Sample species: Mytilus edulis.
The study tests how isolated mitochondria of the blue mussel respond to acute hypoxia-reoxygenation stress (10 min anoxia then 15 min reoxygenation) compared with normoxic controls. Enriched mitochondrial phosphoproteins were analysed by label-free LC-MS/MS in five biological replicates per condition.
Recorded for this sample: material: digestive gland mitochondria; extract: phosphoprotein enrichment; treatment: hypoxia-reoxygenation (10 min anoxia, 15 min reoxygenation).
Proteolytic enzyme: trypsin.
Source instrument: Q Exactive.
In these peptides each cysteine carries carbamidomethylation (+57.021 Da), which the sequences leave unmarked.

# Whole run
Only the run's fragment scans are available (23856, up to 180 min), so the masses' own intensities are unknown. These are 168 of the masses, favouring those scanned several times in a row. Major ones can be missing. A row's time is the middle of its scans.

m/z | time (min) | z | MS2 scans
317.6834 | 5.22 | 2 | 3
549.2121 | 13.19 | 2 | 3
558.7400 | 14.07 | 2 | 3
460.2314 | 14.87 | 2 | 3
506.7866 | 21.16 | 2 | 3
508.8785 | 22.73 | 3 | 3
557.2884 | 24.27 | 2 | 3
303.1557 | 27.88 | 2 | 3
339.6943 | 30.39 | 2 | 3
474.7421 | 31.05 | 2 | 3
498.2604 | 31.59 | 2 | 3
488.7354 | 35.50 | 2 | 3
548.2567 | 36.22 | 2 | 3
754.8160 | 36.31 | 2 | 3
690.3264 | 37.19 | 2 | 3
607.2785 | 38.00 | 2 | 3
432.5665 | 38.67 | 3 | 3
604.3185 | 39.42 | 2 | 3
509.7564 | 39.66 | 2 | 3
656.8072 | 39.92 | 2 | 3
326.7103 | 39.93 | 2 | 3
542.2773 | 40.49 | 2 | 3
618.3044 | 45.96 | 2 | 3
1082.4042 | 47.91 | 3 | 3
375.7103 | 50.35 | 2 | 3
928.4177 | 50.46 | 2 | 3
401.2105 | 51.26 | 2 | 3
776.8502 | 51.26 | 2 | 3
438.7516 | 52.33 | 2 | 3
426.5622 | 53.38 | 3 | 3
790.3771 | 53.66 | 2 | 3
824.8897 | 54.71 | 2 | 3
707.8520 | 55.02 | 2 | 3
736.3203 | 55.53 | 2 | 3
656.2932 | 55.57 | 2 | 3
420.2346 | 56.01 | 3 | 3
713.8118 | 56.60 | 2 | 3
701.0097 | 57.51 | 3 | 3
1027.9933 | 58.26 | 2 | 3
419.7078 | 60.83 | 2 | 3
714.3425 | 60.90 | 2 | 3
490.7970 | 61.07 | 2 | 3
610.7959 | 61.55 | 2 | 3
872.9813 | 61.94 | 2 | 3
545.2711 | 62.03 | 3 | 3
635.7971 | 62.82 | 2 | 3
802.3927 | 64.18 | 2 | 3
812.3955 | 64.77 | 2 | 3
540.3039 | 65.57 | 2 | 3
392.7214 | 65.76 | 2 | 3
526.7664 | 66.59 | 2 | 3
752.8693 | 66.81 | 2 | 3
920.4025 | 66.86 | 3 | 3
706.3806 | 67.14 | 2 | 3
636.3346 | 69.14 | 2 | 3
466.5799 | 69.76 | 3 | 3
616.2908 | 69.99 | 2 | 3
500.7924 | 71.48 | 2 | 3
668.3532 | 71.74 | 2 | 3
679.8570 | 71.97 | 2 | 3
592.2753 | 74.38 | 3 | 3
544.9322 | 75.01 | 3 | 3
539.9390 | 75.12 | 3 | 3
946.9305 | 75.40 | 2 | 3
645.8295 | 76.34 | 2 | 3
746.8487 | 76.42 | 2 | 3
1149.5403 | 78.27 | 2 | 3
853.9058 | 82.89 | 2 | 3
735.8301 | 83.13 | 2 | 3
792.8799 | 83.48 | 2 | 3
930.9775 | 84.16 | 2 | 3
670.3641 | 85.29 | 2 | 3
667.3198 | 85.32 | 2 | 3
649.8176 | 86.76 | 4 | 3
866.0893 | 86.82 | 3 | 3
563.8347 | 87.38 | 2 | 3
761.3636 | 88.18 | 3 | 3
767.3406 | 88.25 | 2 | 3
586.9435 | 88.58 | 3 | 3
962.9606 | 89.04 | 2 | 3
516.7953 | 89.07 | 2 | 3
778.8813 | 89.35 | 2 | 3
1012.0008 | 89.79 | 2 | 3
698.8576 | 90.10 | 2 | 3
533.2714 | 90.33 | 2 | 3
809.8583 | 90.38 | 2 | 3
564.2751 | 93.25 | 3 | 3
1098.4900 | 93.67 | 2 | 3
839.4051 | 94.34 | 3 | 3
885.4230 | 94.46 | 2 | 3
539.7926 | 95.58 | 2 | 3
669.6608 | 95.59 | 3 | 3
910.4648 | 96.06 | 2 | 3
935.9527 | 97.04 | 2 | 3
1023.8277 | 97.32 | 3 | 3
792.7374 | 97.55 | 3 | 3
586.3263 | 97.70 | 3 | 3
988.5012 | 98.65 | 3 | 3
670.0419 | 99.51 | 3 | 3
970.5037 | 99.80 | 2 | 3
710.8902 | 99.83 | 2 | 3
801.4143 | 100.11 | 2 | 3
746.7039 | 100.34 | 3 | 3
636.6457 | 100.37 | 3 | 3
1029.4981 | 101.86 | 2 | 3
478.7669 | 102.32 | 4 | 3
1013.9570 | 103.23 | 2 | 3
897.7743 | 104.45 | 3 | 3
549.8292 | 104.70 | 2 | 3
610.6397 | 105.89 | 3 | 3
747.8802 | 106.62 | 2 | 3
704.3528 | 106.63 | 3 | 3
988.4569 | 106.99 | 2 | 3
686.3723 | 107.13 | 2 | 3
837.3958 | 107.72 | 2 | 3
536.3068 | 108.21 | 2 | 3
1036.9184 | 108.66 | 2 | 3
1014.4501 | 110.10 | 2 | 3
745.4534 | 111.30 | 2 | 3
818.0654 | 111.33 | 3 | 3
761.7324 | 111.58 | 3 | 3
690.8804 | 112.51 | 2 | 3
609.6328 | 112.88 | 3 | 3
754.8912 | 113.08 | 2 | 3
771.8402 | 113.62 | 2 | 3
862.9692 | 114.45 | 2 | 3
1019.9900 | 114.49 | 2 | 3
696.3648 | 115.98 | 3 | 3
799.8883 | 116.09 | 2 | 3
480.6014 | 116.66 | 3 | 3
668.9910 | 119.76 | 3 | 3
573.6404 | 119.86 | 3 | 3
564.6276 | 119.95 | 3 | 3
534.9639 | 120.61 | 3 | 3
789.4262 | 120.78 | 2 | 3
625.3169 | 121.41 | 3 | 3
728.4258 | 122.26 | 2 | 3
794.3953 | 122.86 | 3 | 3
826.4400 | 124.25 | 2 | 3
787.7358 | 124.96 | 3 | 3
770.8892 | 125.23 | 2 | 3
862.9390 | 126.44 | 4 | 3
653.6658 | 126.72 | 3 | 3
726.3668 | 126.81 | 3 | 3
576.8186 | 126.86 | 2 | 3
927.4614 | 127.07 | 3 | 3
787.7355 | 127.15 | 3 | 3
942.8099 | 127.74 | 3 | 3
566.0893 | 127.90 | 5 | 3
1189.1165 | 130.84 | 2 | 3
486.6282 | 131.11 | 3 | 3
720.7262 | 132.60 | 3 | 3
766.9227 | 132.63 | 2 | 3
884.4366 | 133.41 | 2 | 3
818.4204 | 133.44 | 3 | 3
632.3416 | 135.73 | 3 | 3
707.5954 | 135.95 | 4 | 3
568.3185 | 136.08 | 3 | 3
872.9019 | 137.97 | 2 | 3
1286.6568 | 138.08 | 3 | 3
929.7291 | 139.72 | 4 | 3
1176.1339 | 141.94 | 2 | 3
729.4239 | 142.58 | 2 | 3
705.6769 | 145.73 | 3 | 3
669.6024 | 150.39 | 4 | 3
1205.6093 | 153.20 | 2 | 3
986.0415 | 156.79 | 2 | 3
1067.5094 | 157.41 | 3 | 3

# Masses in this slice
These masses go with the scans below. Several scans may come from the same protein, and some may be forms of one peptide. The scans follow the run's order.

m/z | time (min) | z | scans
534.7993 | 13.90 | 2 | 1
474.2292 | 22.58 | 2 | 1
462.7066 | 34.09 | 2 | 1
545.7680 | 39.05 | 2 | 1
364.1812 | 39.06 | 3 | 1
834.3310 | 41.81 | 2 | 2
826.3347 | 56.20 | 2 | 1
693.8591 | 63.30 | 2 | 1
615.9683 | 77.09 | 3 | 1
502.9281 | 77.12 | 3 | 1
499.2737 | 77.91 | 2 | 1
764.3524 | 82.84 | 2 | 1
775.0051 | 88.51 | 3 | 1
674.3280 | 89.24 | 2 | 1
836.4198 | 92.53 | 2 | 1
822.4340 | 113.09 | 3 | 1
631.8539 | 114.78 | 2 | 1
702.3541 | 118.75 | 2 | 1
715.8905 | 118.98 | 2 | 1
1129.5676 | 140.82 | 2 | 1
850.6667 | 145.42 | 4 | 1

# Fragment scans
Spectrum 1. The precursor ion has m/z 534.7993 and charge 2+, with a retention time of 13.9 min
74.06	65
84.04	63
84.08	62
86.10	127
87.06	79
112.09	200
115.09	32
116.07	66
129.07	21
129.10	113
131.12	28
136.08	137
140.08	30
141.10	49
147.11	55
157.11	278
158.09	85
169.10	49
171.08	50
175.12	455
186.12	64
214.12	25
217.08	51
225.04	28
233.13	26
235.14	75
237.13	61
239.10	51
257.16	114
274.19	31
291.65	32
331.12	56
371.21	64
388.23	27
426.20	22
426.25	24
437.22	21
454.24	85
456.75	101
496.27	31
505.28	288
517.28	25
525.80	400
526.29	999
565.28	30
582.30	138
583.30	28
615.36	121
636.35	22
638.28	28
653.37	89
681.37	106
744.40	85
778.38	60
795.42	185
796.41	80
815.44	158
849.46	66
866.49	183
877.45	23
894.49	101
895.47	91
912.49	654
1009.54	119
Best hit: RPAEQVNVR (99%)
What each peak is:
ion	m/z
imm(E-H2O)	84.04
imm(N)	87.06
imm(R-NH3)	112.09
int(PA-CO)	141.10
y1-H2O	157.11
y1-NH3	158.09
int(PA)	169.10
y1	175.12
int(VN-CO)	186.12
int(VN)	214.12
b2-NH3	237.13
y2-NH3	257.16
y2	274.19
b5++	291.65
y3-NH3	371.21
y3	388.23
int(PAEQ)	426.20
a4	426.25
b4-NH3	437.22
b4	454.24
y8++	456.75
prec-H2O++	525.80
prec-NH3++	526.29
b5-NH3	565.28
b5	582.30
y5	615.36
a6	653.37
b6	681.37
y6	744.40
b7-NH3	778.38
b7	795.42
y7	815.44
a8	866.49
b8-NH3	877.45
b8	894.49
y8-NH3	895.47
y8	912.49

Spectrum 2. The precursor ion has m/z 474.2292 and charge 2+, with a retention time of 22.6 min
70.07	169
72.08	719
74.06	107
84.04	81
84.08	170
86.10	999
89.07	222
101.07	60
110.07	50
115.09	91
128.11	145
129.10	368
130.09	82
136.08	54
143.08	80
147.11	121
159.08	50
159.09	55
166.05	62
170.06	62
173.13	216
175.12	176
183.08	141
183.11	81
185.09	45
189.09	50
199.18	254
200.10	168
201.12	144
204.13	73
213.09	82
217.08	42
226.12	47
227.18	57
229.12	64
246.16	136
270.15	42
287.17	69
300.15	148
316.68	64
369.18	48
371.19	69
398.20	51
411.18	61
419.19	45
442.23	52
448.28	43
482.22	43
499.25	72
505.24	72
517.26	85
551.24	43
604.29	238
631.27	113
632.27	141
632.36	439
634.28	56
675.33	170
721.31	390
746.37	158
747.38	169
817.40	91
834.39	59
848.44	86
Best hit: no reliable match

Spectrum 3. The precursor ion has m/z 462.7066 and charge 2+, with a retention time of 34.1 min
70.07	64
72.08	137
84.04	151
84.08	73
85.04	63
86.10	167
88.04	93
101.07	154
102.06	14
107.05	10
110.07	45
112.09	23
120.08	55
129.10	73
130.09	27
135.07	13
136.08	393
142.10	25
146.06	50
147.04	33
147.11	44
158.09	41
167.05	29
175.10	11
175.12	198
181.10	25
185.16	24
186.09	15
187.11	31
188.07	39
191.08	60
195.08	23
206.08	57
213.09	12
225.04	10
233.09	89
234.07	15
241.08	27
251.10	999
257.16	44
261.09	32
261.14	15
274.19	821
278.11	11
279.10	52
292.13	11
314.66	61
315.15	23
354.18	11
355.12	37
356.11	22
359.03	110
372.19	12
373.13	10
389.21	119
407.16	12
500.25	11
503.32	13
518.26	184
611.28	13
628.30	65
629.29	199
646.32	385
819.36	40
Best hit: DYQEDVR (99%)
What each peak is:
ion	m/z
imm(V)	72.08
imm(E-H2O)	84.04
a1	88.04
imm(Q)	101.07
imm(E)	102.06
imm(R-NH3)	112.09
imm(Y)	136.08
y1-NH3	158.09
y1	175.12
a2	251.10
y2-NH3	257.16
b2-H2O	261.09
y2	274.19
b2	279.10
int(YQ)	292.13
y5-H2O++	314.66
int(QED-H2O)	355.12
y3-NH3	372.19
int(QED)	373.13
y3	389.21
b3	407.16
y4-H2O	500.25
y4	518.26
y5-H2O	628.30
y5-NH3	629.29
y5	646.32

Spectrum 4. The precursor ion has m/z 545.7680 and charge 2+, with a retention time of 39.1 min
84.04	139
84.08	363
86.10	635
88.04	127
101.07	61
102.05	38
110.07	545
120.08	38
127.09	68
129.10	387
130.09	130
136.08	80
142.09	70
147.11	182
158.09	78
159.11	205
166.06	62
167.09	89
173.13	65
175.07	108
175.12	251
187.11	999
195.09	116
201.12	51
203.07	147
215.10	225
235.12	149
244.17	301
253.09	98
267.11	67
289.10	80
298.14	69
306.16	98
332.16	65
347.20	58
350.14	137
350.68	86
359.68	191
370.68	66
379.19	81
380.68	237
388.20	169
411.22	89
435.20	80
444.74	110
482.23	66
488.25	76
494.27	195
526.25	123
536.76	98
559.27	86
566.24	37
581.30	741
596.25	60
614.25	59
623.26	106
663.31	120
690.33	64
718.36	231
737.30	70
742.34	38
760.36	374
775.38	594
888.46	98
Best hit: DSLGHSFATR (99%)
What each peak is:
ion	m/z
imm(L/I)	86.10
a1	88.04
imm(H)	110.07
imm(F)	120.08
y1-NH3	158.09
int(GH-CO)	167.09
int(SL-CO)	173.13
a2	175.07
y1	175.12
int(GH)	195.09
int(SL)	201.12
b2	203.07
b3-H2O	298.14
y3	347.20
y6-H2O++	350.68
y6++	359.68
y7-H2O++	379.19
y7++	388.20
y8++	444.74
y9++	488.25
y4	494.27
prec-H2O++	536.76
y5	581.30
y6	718.36
y7	775.38
y8	888.46
Probable co-eluting peptide: DVDPHDYTK/2 at m/z 545.25, with y1 147.11, b2 215.10, y3 411.22, y4 526.25, y5 663.31, y6 760.36

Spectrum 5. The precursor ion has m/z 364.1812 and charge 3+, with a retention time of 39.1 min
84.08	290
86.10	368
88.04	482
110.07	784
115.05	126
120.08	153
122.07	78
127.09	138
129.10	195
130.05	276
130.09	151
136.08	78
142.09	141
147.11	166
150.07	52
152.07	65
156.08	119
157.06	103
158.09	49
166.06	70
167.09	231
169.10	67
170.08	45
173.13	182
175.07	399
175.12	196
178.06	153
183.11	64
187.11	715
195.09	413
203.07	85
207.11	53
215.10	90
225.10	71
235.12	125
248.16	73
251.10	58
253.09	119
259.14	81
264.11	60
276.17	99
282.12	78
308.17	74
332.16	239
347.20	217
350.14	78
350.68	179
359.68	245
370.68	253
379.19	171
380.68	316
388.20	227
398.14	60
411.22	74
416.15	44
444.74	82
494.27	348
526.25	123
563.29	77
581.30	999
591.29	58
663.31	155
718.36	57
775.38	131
The same neutral mass as scan 4, in a different charge state and at about the same time. The peaks in common include scan 4's y3, y4, y5, y6, y6++, y7, y7++ and y8++.
Best hit: DSLGHSFATR (99%)
What each peak is:
ion	m/z
imm(L/I)	86.10
a1	88.04
imm(H)	110.07
imm(F)	120.08
y1-NH3	158.09
int(GH-CO)	167.09
a2	175.07
y1	175.12
int(GH)	195.09
b2	203.07
int(HS)	225.10
y2-NH3	259.14
int(GHS-H2O)	264.11
y2	276.17
int(GHS)	282.12
int(LGH)	308.17
y3	347.20
y6-H2O++	350.68
y6++	359.68
y7-H2O++	379.19
y7++	388.20
y8++	444.74
y4	494.27
y5-H2O	563.29
y5	581.30
y6	718.36
y7	775.38

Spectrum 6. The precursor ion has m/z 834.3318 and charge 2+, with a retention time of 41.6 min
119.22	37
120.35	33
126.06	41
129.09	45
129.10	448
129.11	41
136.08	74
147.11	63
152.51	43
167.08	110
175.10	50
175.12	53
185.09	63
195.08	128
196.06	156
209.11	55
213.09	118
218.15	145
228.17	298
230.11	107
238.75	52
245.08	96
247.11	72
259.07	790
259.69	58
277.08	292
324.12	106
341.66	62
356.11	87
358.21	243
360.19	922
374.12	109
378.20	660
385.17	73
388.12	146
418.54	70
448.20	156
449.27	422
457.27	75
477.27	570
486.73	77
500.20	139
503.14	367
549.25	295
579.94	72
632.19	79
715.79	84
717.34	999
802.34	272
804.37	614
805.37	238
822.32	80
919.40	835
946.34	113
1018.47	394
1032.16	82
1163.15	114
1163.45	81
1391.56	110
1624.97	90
Best hit: EM[Oxidation]EDEVDSPATDDAK (99%)
What each peak is:
ion	m/z
y1-H2O	129.10
y1	147.11
int(SP-H2O)	167.08
int(SP)	185.09
b2-CH4SO	213.09
y2	218.15
int(ED)	245.08
b2-H2O	259.07
b2	277.08
int(EDE)	374.12
int(PATD)	385.17
b3-H2O	388.12
y4	448.20
int(PATDD)	500.20
b4-H2O	503.14
y5	549.25
b5-H2O	632.19
y7	717.34
y8	804.37
y9	919.40
y10	1018.47
y13	1391.56

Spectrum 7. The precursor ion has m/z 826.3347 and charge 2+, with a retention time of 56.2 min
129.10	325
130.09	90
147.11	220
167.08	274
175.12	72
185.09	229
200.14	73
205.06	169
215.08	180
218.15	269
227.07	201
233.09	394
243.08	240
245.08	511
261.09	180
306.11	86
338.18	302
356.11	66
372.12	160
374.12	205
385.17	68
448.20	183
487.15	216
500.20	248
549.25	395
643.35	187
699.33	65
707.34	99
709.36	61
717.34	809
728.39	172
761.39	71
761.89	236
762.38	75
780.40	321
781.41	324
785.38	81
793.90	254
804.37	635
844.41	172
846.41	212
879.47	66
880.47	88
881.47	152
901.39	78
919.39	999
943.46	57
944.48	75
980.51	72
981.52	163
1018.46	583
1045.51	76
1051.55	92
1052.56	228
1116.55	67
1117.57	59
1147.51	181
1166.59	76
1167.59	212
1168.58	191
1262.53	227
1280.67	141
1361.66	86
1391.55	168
Compared with scan 6, this peptide measures about 15.99 Da lighter. The peaks in common include scan 6's y1, y2, y4, y5, y7, y8, y9 and y10. Moved by the same mass: scan 6's b2 to 261.09.
Best hit: EMEDEVDSPATDDAK (99%)
What each peak is:
ion	m/z
y1-H2O	129.10
y1-NH3	130.09
y1	147.11
int(SP-H2O)	167.08
int(SP)	185.09
y2-H2O	200.14
y2	218.15
int(ED-H2O)	227.07
a2	233.09
b2-H2O	243.08
int(ED)	245.08
b2	261.09
int(EDE-H2O)	356.11
b3-H2O	372.12
int(EDE)	374.12
int(PATD)	385.17
y4	448.20
b4-H2O	487.15
int(PATDD)	500.20
y5	549.25
y7-H2O	699.33
y7	717.34
y8	804.37
y9-H2O	901.39
y9	919.39
y10	1018.46
y11	1147.51
y12	1262.53

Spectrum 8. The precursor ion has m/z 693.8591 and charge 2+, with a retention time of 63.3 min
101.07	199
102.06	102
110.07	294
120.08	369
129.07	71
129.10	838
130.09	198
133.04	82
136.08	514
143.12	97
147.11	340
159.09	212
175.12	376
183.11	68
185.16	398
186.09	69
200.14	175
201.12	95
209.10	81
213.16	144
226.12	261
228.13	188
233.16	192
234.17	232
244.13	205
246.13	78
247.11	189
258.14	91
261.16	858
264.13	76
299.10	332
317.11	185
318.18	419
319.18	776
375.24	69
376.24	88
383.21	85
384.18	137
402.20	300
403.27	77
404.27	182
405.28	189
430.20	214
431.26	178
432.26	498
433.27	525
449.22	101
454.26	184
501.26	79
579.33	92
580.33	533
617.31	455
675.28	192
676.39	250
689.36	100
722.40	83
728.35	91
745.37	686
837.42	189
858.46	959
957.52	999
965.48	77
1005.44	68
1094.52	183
Best hit: GDSGIVLQYAHAR (99%)
What each peak is:
ion	m/z
imm(Q)	101.07
imm(H)	110.07
imm(Y)	136.08
y1	175.12
int(SGI)	258.14
b4-H2O	299.10
b4	317.11
y3	383.21
a5	402.20
b5	430.20
y4	454.26
y5	617.31
y6-NH3	728.35
y6	745.37
y7	858.46
y8	957.52

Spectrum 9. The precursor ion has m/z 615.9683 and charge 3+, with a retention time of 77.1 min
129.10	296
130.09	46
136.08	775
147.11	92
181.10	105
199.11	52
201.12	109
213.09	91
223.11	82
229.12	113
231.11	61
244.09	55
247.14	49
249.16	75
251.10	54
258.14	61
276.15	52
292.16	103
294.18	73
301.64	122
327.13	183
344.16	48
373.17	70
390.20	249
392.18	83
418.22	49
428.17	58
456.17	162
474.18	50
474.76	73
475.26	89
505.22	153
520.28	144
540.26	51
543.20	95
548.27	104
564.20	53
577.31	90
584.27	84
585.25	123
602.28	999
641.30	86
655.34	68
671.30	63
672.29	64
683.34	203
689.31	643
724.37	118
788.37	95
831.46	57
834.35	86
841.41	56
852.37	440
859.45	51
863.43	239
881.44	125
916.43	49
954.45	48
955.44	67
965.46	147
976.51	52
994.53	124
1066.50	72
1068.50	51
Best hit: YKVEYPTLYSPDNEK (99%)
What each peak is:
ion	m/z
y1-H2O	129.10
y1-NH3	130.09
imm(Y)	136.08
y1	147.11
int(PT-H2O)	181.10
int(PT)	199.11
int(VE-CO)	201.12
int(PD)	213.09
int(YS-CO)	223.11
int(VE)	229.12
int(NE)	244.09
int(YS)	251.10
y2-H2O	258.14
y2	276.15
b2	292.16
y5++	301.64
int(PDN)	327.13
y3-NH3	373.17
y3	390.20
int(VEY)	392.18
int(PDNE)	456.17
y4	505.22
b4	520.28
y5-H2O	584.27
y5-NH3	585.25
y5	602.28
y6-H2O	671.30
b5	683.34
y6	689.31
y7-H2O	834.35
y7	852.37
b7-H2O	863.43
b7	881.44
y8	965.46
b8-H2O	976.51
b8	994.53
y9	1066.50

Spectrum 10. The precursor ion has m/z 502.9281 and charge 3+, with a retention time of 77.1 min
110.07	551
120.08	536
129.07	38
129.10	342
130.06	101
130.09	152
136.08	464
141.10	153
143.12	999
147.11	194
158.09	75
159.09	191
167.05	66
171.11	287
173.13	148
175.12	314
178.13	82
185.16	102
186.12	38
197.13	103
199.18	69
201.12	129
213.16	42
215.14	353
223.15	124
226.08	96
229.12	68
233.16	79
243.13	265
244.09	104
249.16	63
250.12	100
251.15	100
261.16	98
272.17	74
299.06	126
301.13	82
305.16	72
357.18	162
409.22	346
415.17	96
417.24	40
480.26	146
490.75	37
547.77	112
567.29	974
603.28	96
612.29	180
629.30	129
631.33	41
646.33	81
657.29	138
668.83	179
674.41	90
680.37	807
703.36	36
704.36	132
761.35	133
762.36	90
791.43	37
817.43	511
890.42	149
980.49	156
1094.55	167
Best hit: AVLENYHISASFR (99%)
What each peak is:
ion	m/z
imm(H)	110.07
imm(F)	120.08
imm(Y)	136.08
a2	143.12
y1-NH3	158.09
b2	171.11
int(IS-CO)	173.13
y1	175.12
int(VL-CO)	185.16
int(IS)	201.12
int(VL)	213.16
int(LE-CO)	215.14
int(HI-CO)	223.15
int(EN-H2O)	226.08
int(LE)	243.13
int(EN)	244.09
int(HI)	251.15
int(YH)	301.13
y2-NH3	305.16
int(LEN)	357.18
y3	409.22
int(NYH)	415.17
y4	480.26
y8++	490.75
y9++	547.77
y5	567.29
y10-H2O++	603.28
y10++	612.29
y11++	668.83
y6	680.37
y7	817.43
y8	980.49

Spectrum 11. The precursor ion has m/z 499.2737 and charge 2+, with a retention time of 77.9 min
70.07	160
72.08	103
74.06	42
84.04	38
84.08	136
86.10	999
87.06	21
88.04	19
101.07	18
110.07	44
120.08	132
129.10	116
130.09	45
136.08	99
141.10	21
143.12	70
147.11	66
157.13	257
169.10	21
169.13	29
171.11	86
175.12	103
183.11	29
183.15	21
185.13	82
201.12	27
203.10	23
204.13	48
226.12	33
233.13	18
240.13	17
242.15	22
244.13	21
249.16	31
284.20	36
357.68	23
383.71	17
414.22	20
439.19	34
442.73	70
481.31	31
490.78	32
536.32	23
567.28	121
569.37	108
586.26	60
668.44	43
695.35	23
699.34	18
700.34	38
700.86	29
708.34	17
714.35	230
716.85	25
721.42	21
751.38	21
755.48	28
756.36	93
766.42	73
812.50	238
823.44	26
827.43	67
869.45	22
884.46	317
Best hit: none found
Several fragments fit a peptide of similar m/z: ALGSVAPLLR/2 at m/z 498.81, with y1 175.12, b2 185.13, b3 242.15, y5 569.37, y6 668.44, y7 755.48, y8 812.50

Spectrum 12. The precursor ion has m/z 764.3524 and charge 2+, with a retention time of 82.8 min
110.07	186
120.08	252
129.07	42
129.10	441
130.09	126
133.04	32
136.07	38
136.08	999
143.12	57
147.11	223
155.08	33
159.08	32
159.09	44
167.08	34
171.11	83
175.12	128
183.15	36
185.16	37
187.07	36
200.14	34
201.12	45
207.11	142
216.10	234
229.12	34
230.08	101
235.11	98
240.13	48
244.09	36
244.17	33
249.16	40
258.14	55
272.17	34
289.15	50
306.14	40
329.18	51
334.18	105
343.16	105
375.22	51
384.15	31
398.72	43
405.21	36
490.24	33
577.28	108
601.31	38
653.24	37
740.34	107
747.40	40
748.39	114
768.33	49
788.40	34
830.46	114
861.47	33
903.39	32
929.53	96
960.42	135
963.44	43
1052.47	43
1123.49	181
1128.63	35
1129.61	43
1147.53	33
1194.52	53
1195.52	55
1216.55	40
Best hit: VAYAYGYYSDDLK (99%)
What each peak is:
ion	m/z
y1-H2O	129.10
y1-NH3	130.09
imm(Y)	136.08
a2	143.12
y1	147.11
b2	171.11
int(DL-CO)	201.12
int(AY-CO)	207.11
int(DL)	229.12
int(AY)	235.11
int(AYA)	306.14
b3	334.18
y3	375.22
int(YGY)	384.15
b4	405.21
y4	490.24
y5	577.28
y6	740.34
y7	903.39
y8	960.42
y9	1123.49
y10	1194.52
y10 13C	1195.52

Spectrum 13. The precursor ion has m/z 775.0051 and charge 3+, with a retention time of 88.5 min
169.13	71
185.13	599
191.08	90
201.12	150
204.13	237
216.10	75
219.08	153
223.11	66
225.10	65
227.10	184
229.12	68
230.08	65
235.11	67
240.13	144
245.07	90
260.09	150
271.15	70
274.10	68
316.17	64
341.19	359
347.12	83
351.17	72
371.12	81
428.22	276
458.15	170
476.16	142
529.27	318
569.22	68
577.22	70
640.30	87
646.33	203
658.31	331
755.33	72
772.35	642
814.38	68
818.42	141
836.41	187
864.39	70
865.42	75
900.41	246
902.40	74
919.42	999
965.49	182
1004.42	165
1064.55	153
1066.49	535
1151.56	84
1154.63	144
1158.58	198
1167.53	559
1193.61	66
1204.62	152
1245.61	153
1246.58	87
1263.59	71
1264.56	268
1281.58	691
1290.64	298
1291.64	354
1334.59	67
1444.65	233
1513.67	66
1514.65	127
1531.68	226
Best hit: no reliable match

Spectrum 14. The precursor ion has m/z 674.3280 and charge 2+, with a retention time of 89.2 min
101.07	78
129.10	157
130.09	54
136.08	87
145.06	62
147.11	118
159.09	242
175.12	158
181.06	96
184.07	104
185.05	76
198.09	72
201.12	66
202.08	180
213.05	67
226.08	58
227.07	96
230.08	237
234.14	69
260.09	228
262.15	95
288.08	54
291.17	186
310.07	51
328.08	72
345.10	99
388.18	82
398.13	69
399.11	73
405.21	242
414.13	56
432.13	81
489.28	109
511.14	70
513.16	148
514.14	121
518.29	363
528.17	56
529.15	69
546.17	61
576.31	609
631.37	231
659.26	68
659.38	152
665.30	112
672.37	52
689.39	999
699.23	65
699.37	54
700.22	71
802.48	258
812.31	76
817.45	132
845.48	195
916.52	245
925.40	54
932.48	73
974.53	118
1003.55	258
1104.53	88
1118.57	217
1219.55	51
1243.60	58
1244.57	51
Best hit: NDDSNILSNLSR (99%)
What each peak is:
ion	m/z
y1	175.12
int(LS)	201.12
a2	202.08
b2-NH3	213.05
b2	230.08
y2	262.15
b3-NH3	328.08
b3	345.10
b4-H2O	414.13
b4	432.13
y4	489.28
b5-H2O	528.17
b5-NH3	529.15
b5	546.17
y5	576.31
b6	659.26
y6-NH3	672.37
y6	689.39
y7	802.48
y8	916.52
y9	1003.55
y10	1118.57

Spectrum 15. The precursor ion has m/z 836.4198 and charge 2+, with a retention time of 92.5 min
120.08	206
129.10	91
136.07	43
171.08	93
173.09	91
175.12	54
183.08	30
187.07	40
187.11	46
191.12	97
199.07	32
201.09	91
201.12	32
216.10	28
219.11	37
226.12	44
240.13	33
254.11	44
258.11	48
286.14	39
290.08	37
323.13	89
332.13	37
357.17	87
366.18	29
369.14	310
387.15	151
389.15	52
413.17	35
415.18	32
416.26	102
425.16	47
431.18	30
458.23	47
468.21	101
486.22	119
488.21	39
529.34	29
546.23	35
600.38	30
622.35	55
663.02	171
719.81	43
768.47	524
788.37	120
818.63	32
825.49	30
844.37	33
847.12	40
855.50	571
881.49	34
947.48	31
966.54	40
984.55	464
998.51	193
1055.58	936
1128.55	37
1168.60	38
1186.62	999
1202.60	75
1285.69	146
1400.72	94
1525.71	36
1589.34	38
Best hit: EAADVMAESPAAIQLR (99%)
What each peak is:
ion	m/z
a2	173.09
y1	175.12
b2-H2O	183.08
int(AD)	187.07
b2	201.09
int(PAA)	240.13
b3-H2O	254.11
int(AAD)	258.11
int(ADV)	286.14
int(MAE)	332.13
int(AADV)	357.17
b4-H2O	369.14
b4	387.15
y3	416.26
a5	458.23
b5-H2O	468.21
b5	486.22
y4	529.34
y5	600.38
y7	768.47
y8	855.50
y9-H2O	966.54
y9	984.55
y10	1055.58
y11-H2O	1168.60
y11	1186.62
y12	1285.69
y13	1400.72

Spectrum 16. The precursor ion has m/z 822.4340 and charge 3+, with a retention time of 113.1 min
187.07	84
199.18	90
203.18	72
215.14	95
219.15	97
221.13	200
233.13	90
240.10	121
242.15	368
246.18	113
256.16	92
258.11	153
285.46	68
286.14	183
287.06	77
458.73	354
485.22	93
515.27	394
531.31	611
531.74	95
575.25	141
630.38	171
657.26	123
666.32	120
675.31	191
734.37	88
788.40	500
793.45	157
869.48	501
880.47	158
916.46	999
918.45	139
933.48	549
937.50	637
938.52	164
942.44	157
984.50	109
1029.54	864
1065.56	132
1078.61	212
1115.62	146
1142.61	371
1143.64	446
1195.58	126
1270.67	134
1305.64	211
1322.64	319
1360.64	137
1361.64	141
Best hit: M[Oxidation]LREELQLLQEQGSYVGEVVK picked at isotope +1 (99%)
What each peak is:
ion	m/z
int(GE)	187.07
a2	233.13
int(QE-H2O)	240.10
int(LQ)	242.15
y2	246.18
int(QE)	258.11
int(VGE)	286.14
b7++	458.73
b8++	515.27
y5	531.31
y6	630.38
b5	675.31
b6	788.40
y7	793.45
y8	880.47
b7	916.46
y9	937.50
b8	1029.54
y10	1065.56
y12-NH3	1305.64

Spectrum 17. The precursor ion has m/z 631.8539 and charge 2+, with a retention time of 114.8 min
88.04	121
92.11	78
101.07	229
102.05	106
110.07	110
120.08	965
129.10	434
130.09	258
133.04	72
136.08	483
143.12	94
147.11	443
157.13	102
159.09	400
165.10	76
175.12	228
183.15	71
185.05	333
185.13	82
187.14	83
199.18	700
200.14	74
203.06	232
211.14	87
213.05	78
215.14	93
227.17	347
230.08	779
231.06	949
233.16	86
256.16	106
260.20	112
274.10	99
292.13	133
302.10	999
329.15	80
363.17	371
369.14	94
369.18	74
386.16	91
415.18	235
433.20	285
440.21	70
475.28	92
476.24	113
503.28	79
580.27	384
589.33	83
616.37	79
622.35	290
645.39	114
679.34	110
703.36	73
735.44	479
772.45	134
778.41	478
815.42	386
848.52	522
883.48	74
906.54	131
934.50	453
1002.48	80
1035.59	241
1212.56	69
Best hit: DDALLLYQAIK (99%)
What each peak is:
ion	m/z
a1	88.04
imm(Q)	101.07
y1-H2O	129.10
y1-NH3	130.09
imm(Y)	136.08
y1	147.11
a2	203.06
b2-H2O	213.05
b2	231.06
y2	260.20
a3	274.10
b3	302.10
int(YQA)	363.17
b4	415.18
y5	622.35
y6	735.44
y7	848.52

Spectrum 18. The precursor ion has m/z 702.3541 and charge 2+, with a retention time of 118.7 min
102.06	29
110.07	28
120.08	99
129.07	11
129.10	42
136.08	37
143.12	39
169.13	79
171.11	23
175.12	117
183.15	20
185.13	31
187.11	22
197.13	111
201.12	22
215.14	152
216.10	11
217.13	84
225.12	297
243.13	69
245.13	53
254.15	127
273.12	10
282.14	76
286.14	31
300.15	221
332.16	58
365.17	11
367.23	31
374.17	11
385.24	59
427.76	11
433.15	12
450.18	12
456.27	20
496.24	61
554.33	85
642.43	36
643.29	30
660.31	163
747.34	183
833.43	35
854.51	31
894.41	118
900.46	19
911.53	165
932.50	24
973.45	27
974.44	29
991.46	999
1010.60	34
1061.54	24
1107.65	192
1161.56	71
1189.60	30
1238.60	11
Best hit: ELGLPFSPLCDR (99%)
What each peak is:
ion	m/z
a1	102.06
imm(F)	120.08
int(LG-CO)	143.12
int(LG)	171.11
y1	175.12
a2	215.14
int(PF-CO)	217.13
b2-H2O	225.12
b2	243.13
int(PF)	245.13
y2-NH3	273.12
b3-H2O	282.14
b3	300.15
int(PFS)	332.16
y6-H2O++	365.17
y6++	374.17
y3-NH3	433.15
y3	450.18
y8++	496.24
y5-NH3	643.29
y5	660.31
y6	747.34
y7	894.41
y8-H2O	973.45
y8-NH3	974.44
y8	991.46
y10	1161.56
Probable co-eluting peptide: LAIPVGPDQLLLR/2 at m/z 702.93, with b2 185.13, y5 642.43, y7 854.51, y8 911.53, y9 1010.60, y10 1107.65

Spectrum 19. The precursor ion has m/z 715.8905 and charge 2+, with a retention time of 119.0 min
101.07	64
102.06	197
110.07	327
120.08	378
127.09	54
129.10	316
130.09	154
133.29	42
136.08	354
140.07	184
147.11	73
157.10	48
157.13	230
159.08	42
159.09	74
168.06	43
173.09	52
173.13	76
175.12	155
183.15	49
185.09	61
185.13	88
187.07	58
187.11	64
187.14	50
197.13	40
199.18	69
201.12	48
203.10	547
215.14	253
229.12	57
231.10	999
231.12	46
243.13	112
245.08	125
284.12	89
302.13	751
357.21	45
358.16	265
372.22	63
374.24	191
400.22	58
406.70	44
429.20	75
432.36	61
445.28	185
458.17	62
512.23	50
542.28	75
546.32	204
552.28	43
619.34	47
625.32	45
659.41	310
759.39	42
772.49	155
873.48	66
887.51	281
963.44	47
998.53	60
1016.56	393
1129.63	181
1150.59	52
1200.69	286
Best hit: TEALEDILTANIK (99%)
What each peak is:
ion	m/z
imm(E)	102.06
y1-H2O	129.10
y1-NH3	130.09
y1	147.11
int(AL-CO)	157.13
int(TA)	173.09
int(AL)	185.13
int(LT-CO)	187.14
int(LT-H2O)	197.13
int(DI-CO)	201.12
a2	203.10
int(LT)	215.14
int(DI)	229.12
b2	231.10
int(LE)	243.13
int(ED)	245.08
b3-H2O	284.12
b3	302.13
y3-NH3	357.21
int(LED)	358.16
y3	374.24
int(ALED)	429.20
y4	445.28
y5	546.32
y6	659.41
y7	772.49
y8	887.51
y9	1016.56
y10	1129.63
y11	1200.69

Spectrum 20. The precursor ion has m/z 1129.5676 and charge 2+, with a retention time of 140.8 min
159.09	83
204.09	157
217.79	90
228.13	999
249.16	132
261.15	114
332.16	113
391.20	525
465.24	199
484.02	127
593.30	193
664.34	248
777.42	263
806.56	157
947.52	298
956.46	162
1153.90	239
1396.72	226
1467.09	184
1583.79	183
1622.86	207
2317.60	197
Best hit: INYLGDWGTQYGLLAQGFNK (90%)
What each peak is:
ion	m/z
imm(W)	159.09
b2	228.13
y2	261.15
b3	391.20
y4	465.24
y5	593.30
y6	664.34
y7	777.42
y9	947.52
y13	1396.72

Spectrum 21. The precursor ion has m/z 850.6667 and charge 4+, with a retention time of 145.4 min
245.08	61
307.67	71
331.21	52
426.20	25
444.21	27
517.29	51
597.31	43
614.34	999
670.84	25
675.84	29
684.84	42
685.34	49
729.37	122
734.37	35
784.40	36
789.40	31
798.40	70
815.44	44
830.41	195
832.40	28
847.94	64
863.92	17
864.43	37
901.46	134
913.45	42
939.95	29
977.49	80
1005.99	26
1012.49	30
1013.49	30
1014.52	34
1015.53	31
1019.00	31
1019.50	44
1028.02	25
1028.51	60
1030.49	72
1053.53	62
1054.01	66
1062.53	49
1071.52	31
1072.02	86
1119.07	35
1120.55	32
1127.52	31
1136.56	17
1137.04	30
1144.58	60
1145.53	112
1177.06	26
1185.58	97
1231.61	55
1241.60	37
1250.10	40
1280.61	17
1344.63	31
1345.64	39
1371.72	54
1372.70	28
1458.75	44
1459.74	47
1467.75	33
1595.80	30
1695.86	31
Best hit: NLSEILSDRETISHVMQTSLDEATDPWGVR (99%)
What each peak is:
ion	m/z
int(DE)	245.08
y5++	307.67
y3	331.21
b4-H2O	426.20
b4	444.21
y4	517.29
y5-NH3	597.31
y5	614.34
y6	729.37
b14-H2O++	789.40
b14++	798.40
y7	830.41
b15++	847.94
y8	901.46
b16++	913.45
b17++	977.49
y9-H2O	1012.49
y9-H2O 13C	1013.49
b18-H2O++	1019.00
b18-NH3++	1019.50
b18++	1028.02
b18++ 13C	1028.51
y9	1030.49
b19-H2O++	1062.53
b19++	1071.52
b20-H2O++	1119.07
y10-H2O	1127.52
y10	1145.53
b21-NH3++	1177.06
b21++	1185.58
b11-NH3	1241.60
b22++	1250.10
y12	1345.64
b12	1371.72
b13	1458.75
b14	1595.80

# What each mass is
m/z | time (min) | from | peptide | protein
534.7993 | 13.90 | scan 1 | RPAEQVNVR | LIM and SH3 domain protein Lasp,LIM zinc-binding domain-containing Nebulette,LIM and SH3 domain protein 1 (A0A8S3SQT2)
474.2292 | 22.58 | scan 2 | unknown | -
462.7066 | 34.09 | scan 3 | DYQEDVR | LIM and SH3 domain protein Lasp,LIM zinc-binding domain-containing Nebulette,LIM and SH3 domain protein 1 (A0A8S3SQT2)
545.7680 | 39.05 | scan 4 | DSLGHSFATR | 40S ribosomal protein S4 (A0A8S3QPG8)
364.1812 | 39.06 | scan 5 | DSLGHSFATR | 40S ribosomal protein S4 (A0A8S3QPG8)
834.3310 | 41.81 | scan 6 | EM[Oxidation]EDEVDSPATDDAK | NPTN (A0A8S3UDJ7)
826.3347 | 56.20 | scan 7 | EMEDEVDSPATDDAK | NPTN (A0A8S3UDJ7)
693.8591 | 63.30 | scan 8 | GDSGIVLQYAHAR | Probable arginine--tRNA ligase, mitochondrial (A0A8S3S861)
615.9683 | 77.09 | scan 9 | YKVEYPTLYSPDNEK | Glutathione S-transferase 3, mitochondrial (A0A8S3VIE3)
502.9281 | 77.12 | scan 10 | AVLENYHISASFR | Phosphodiesterase (A0A8S3SNM4)
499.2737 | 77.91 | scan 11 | unknown | -
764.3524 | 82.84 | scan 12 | VAYAYGYYSDDLK | Glutathione S-transferase 3, mitochondrial (A0A8S3VIE3)
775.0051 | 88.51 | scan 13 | unknown | -
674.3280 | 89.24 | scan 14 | NDDSNILSNLSR | Phosphodiesterase (A0A8S3SNM4)
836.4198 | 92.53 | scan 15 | EAADVMAESPAAIQLR | STOM (A0A8S3QC09)
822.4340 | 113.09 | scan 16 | M[Oxidation]LREELQLLQEQGSYVGEVVK picked at isotope +1 | PSMC5 (A0A8S3UCN0)
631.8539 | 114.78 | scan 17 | DDALLLYQAIK | ALOX5 (A0A8S3RGS5)
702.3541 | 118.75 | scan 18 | ELGLPFSPLCDR | Phosphodiesterase (A0A8S3SNM4)
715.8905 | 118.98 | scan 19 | TEALEDILTANIK | Probable arginine--tRNA ligase, mitochondrial (A0A8S3S861)
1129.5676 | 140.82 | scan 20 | INYLGDWGTQYGLLAQGFNK | Probable arginine--tRNA ligase, mitochondrial (A0A8S3S861)
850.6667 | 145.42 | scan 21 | NLSEILSDRETISHVMQTSLDEATDPWGVR | STOM (A0A8S3QC09)

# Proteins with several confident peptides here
- Scans 1 and 3: 2 peptides of LIM and SH3 domain protein Lasp,LIM zinc-binding domain-containing Nebulette,LIM and SH3 domain protein 1 (MEDL_34503, A0A8S3SQT2). These scans cover residues 135-143 and 200-206 of its 354 residues.
- Scans 8, 19 and 20: 3 peptides of Probable arginine--tRNA ligase, mitochondrial (MEDL_28248, A0A8S3S861). These scans cover residues 30-42, 178-197 and 480-492 of its 602 residues.
- Scans 9 and 12: 2 peptides of Glutathione S-transferase 3, mitochondrial (MEDL_67844, A0A8S3VIE3). These scans cover residues 66-80 and 125-137 of its 172 residues.
- Scans 10, 14 and 18: 3 peptides of Phosphodiesterase (MEDL_35762, A0A8S3SNM4). These scans cover residues 340-352, 356-367 and 451-462 of its 619 residues.
- Scans 15 and 21: 2 peptides of STOM (MEDL_7765, A0A8S3QC09). These scans cover residues 405-434 and 482-497 of its 540 residues.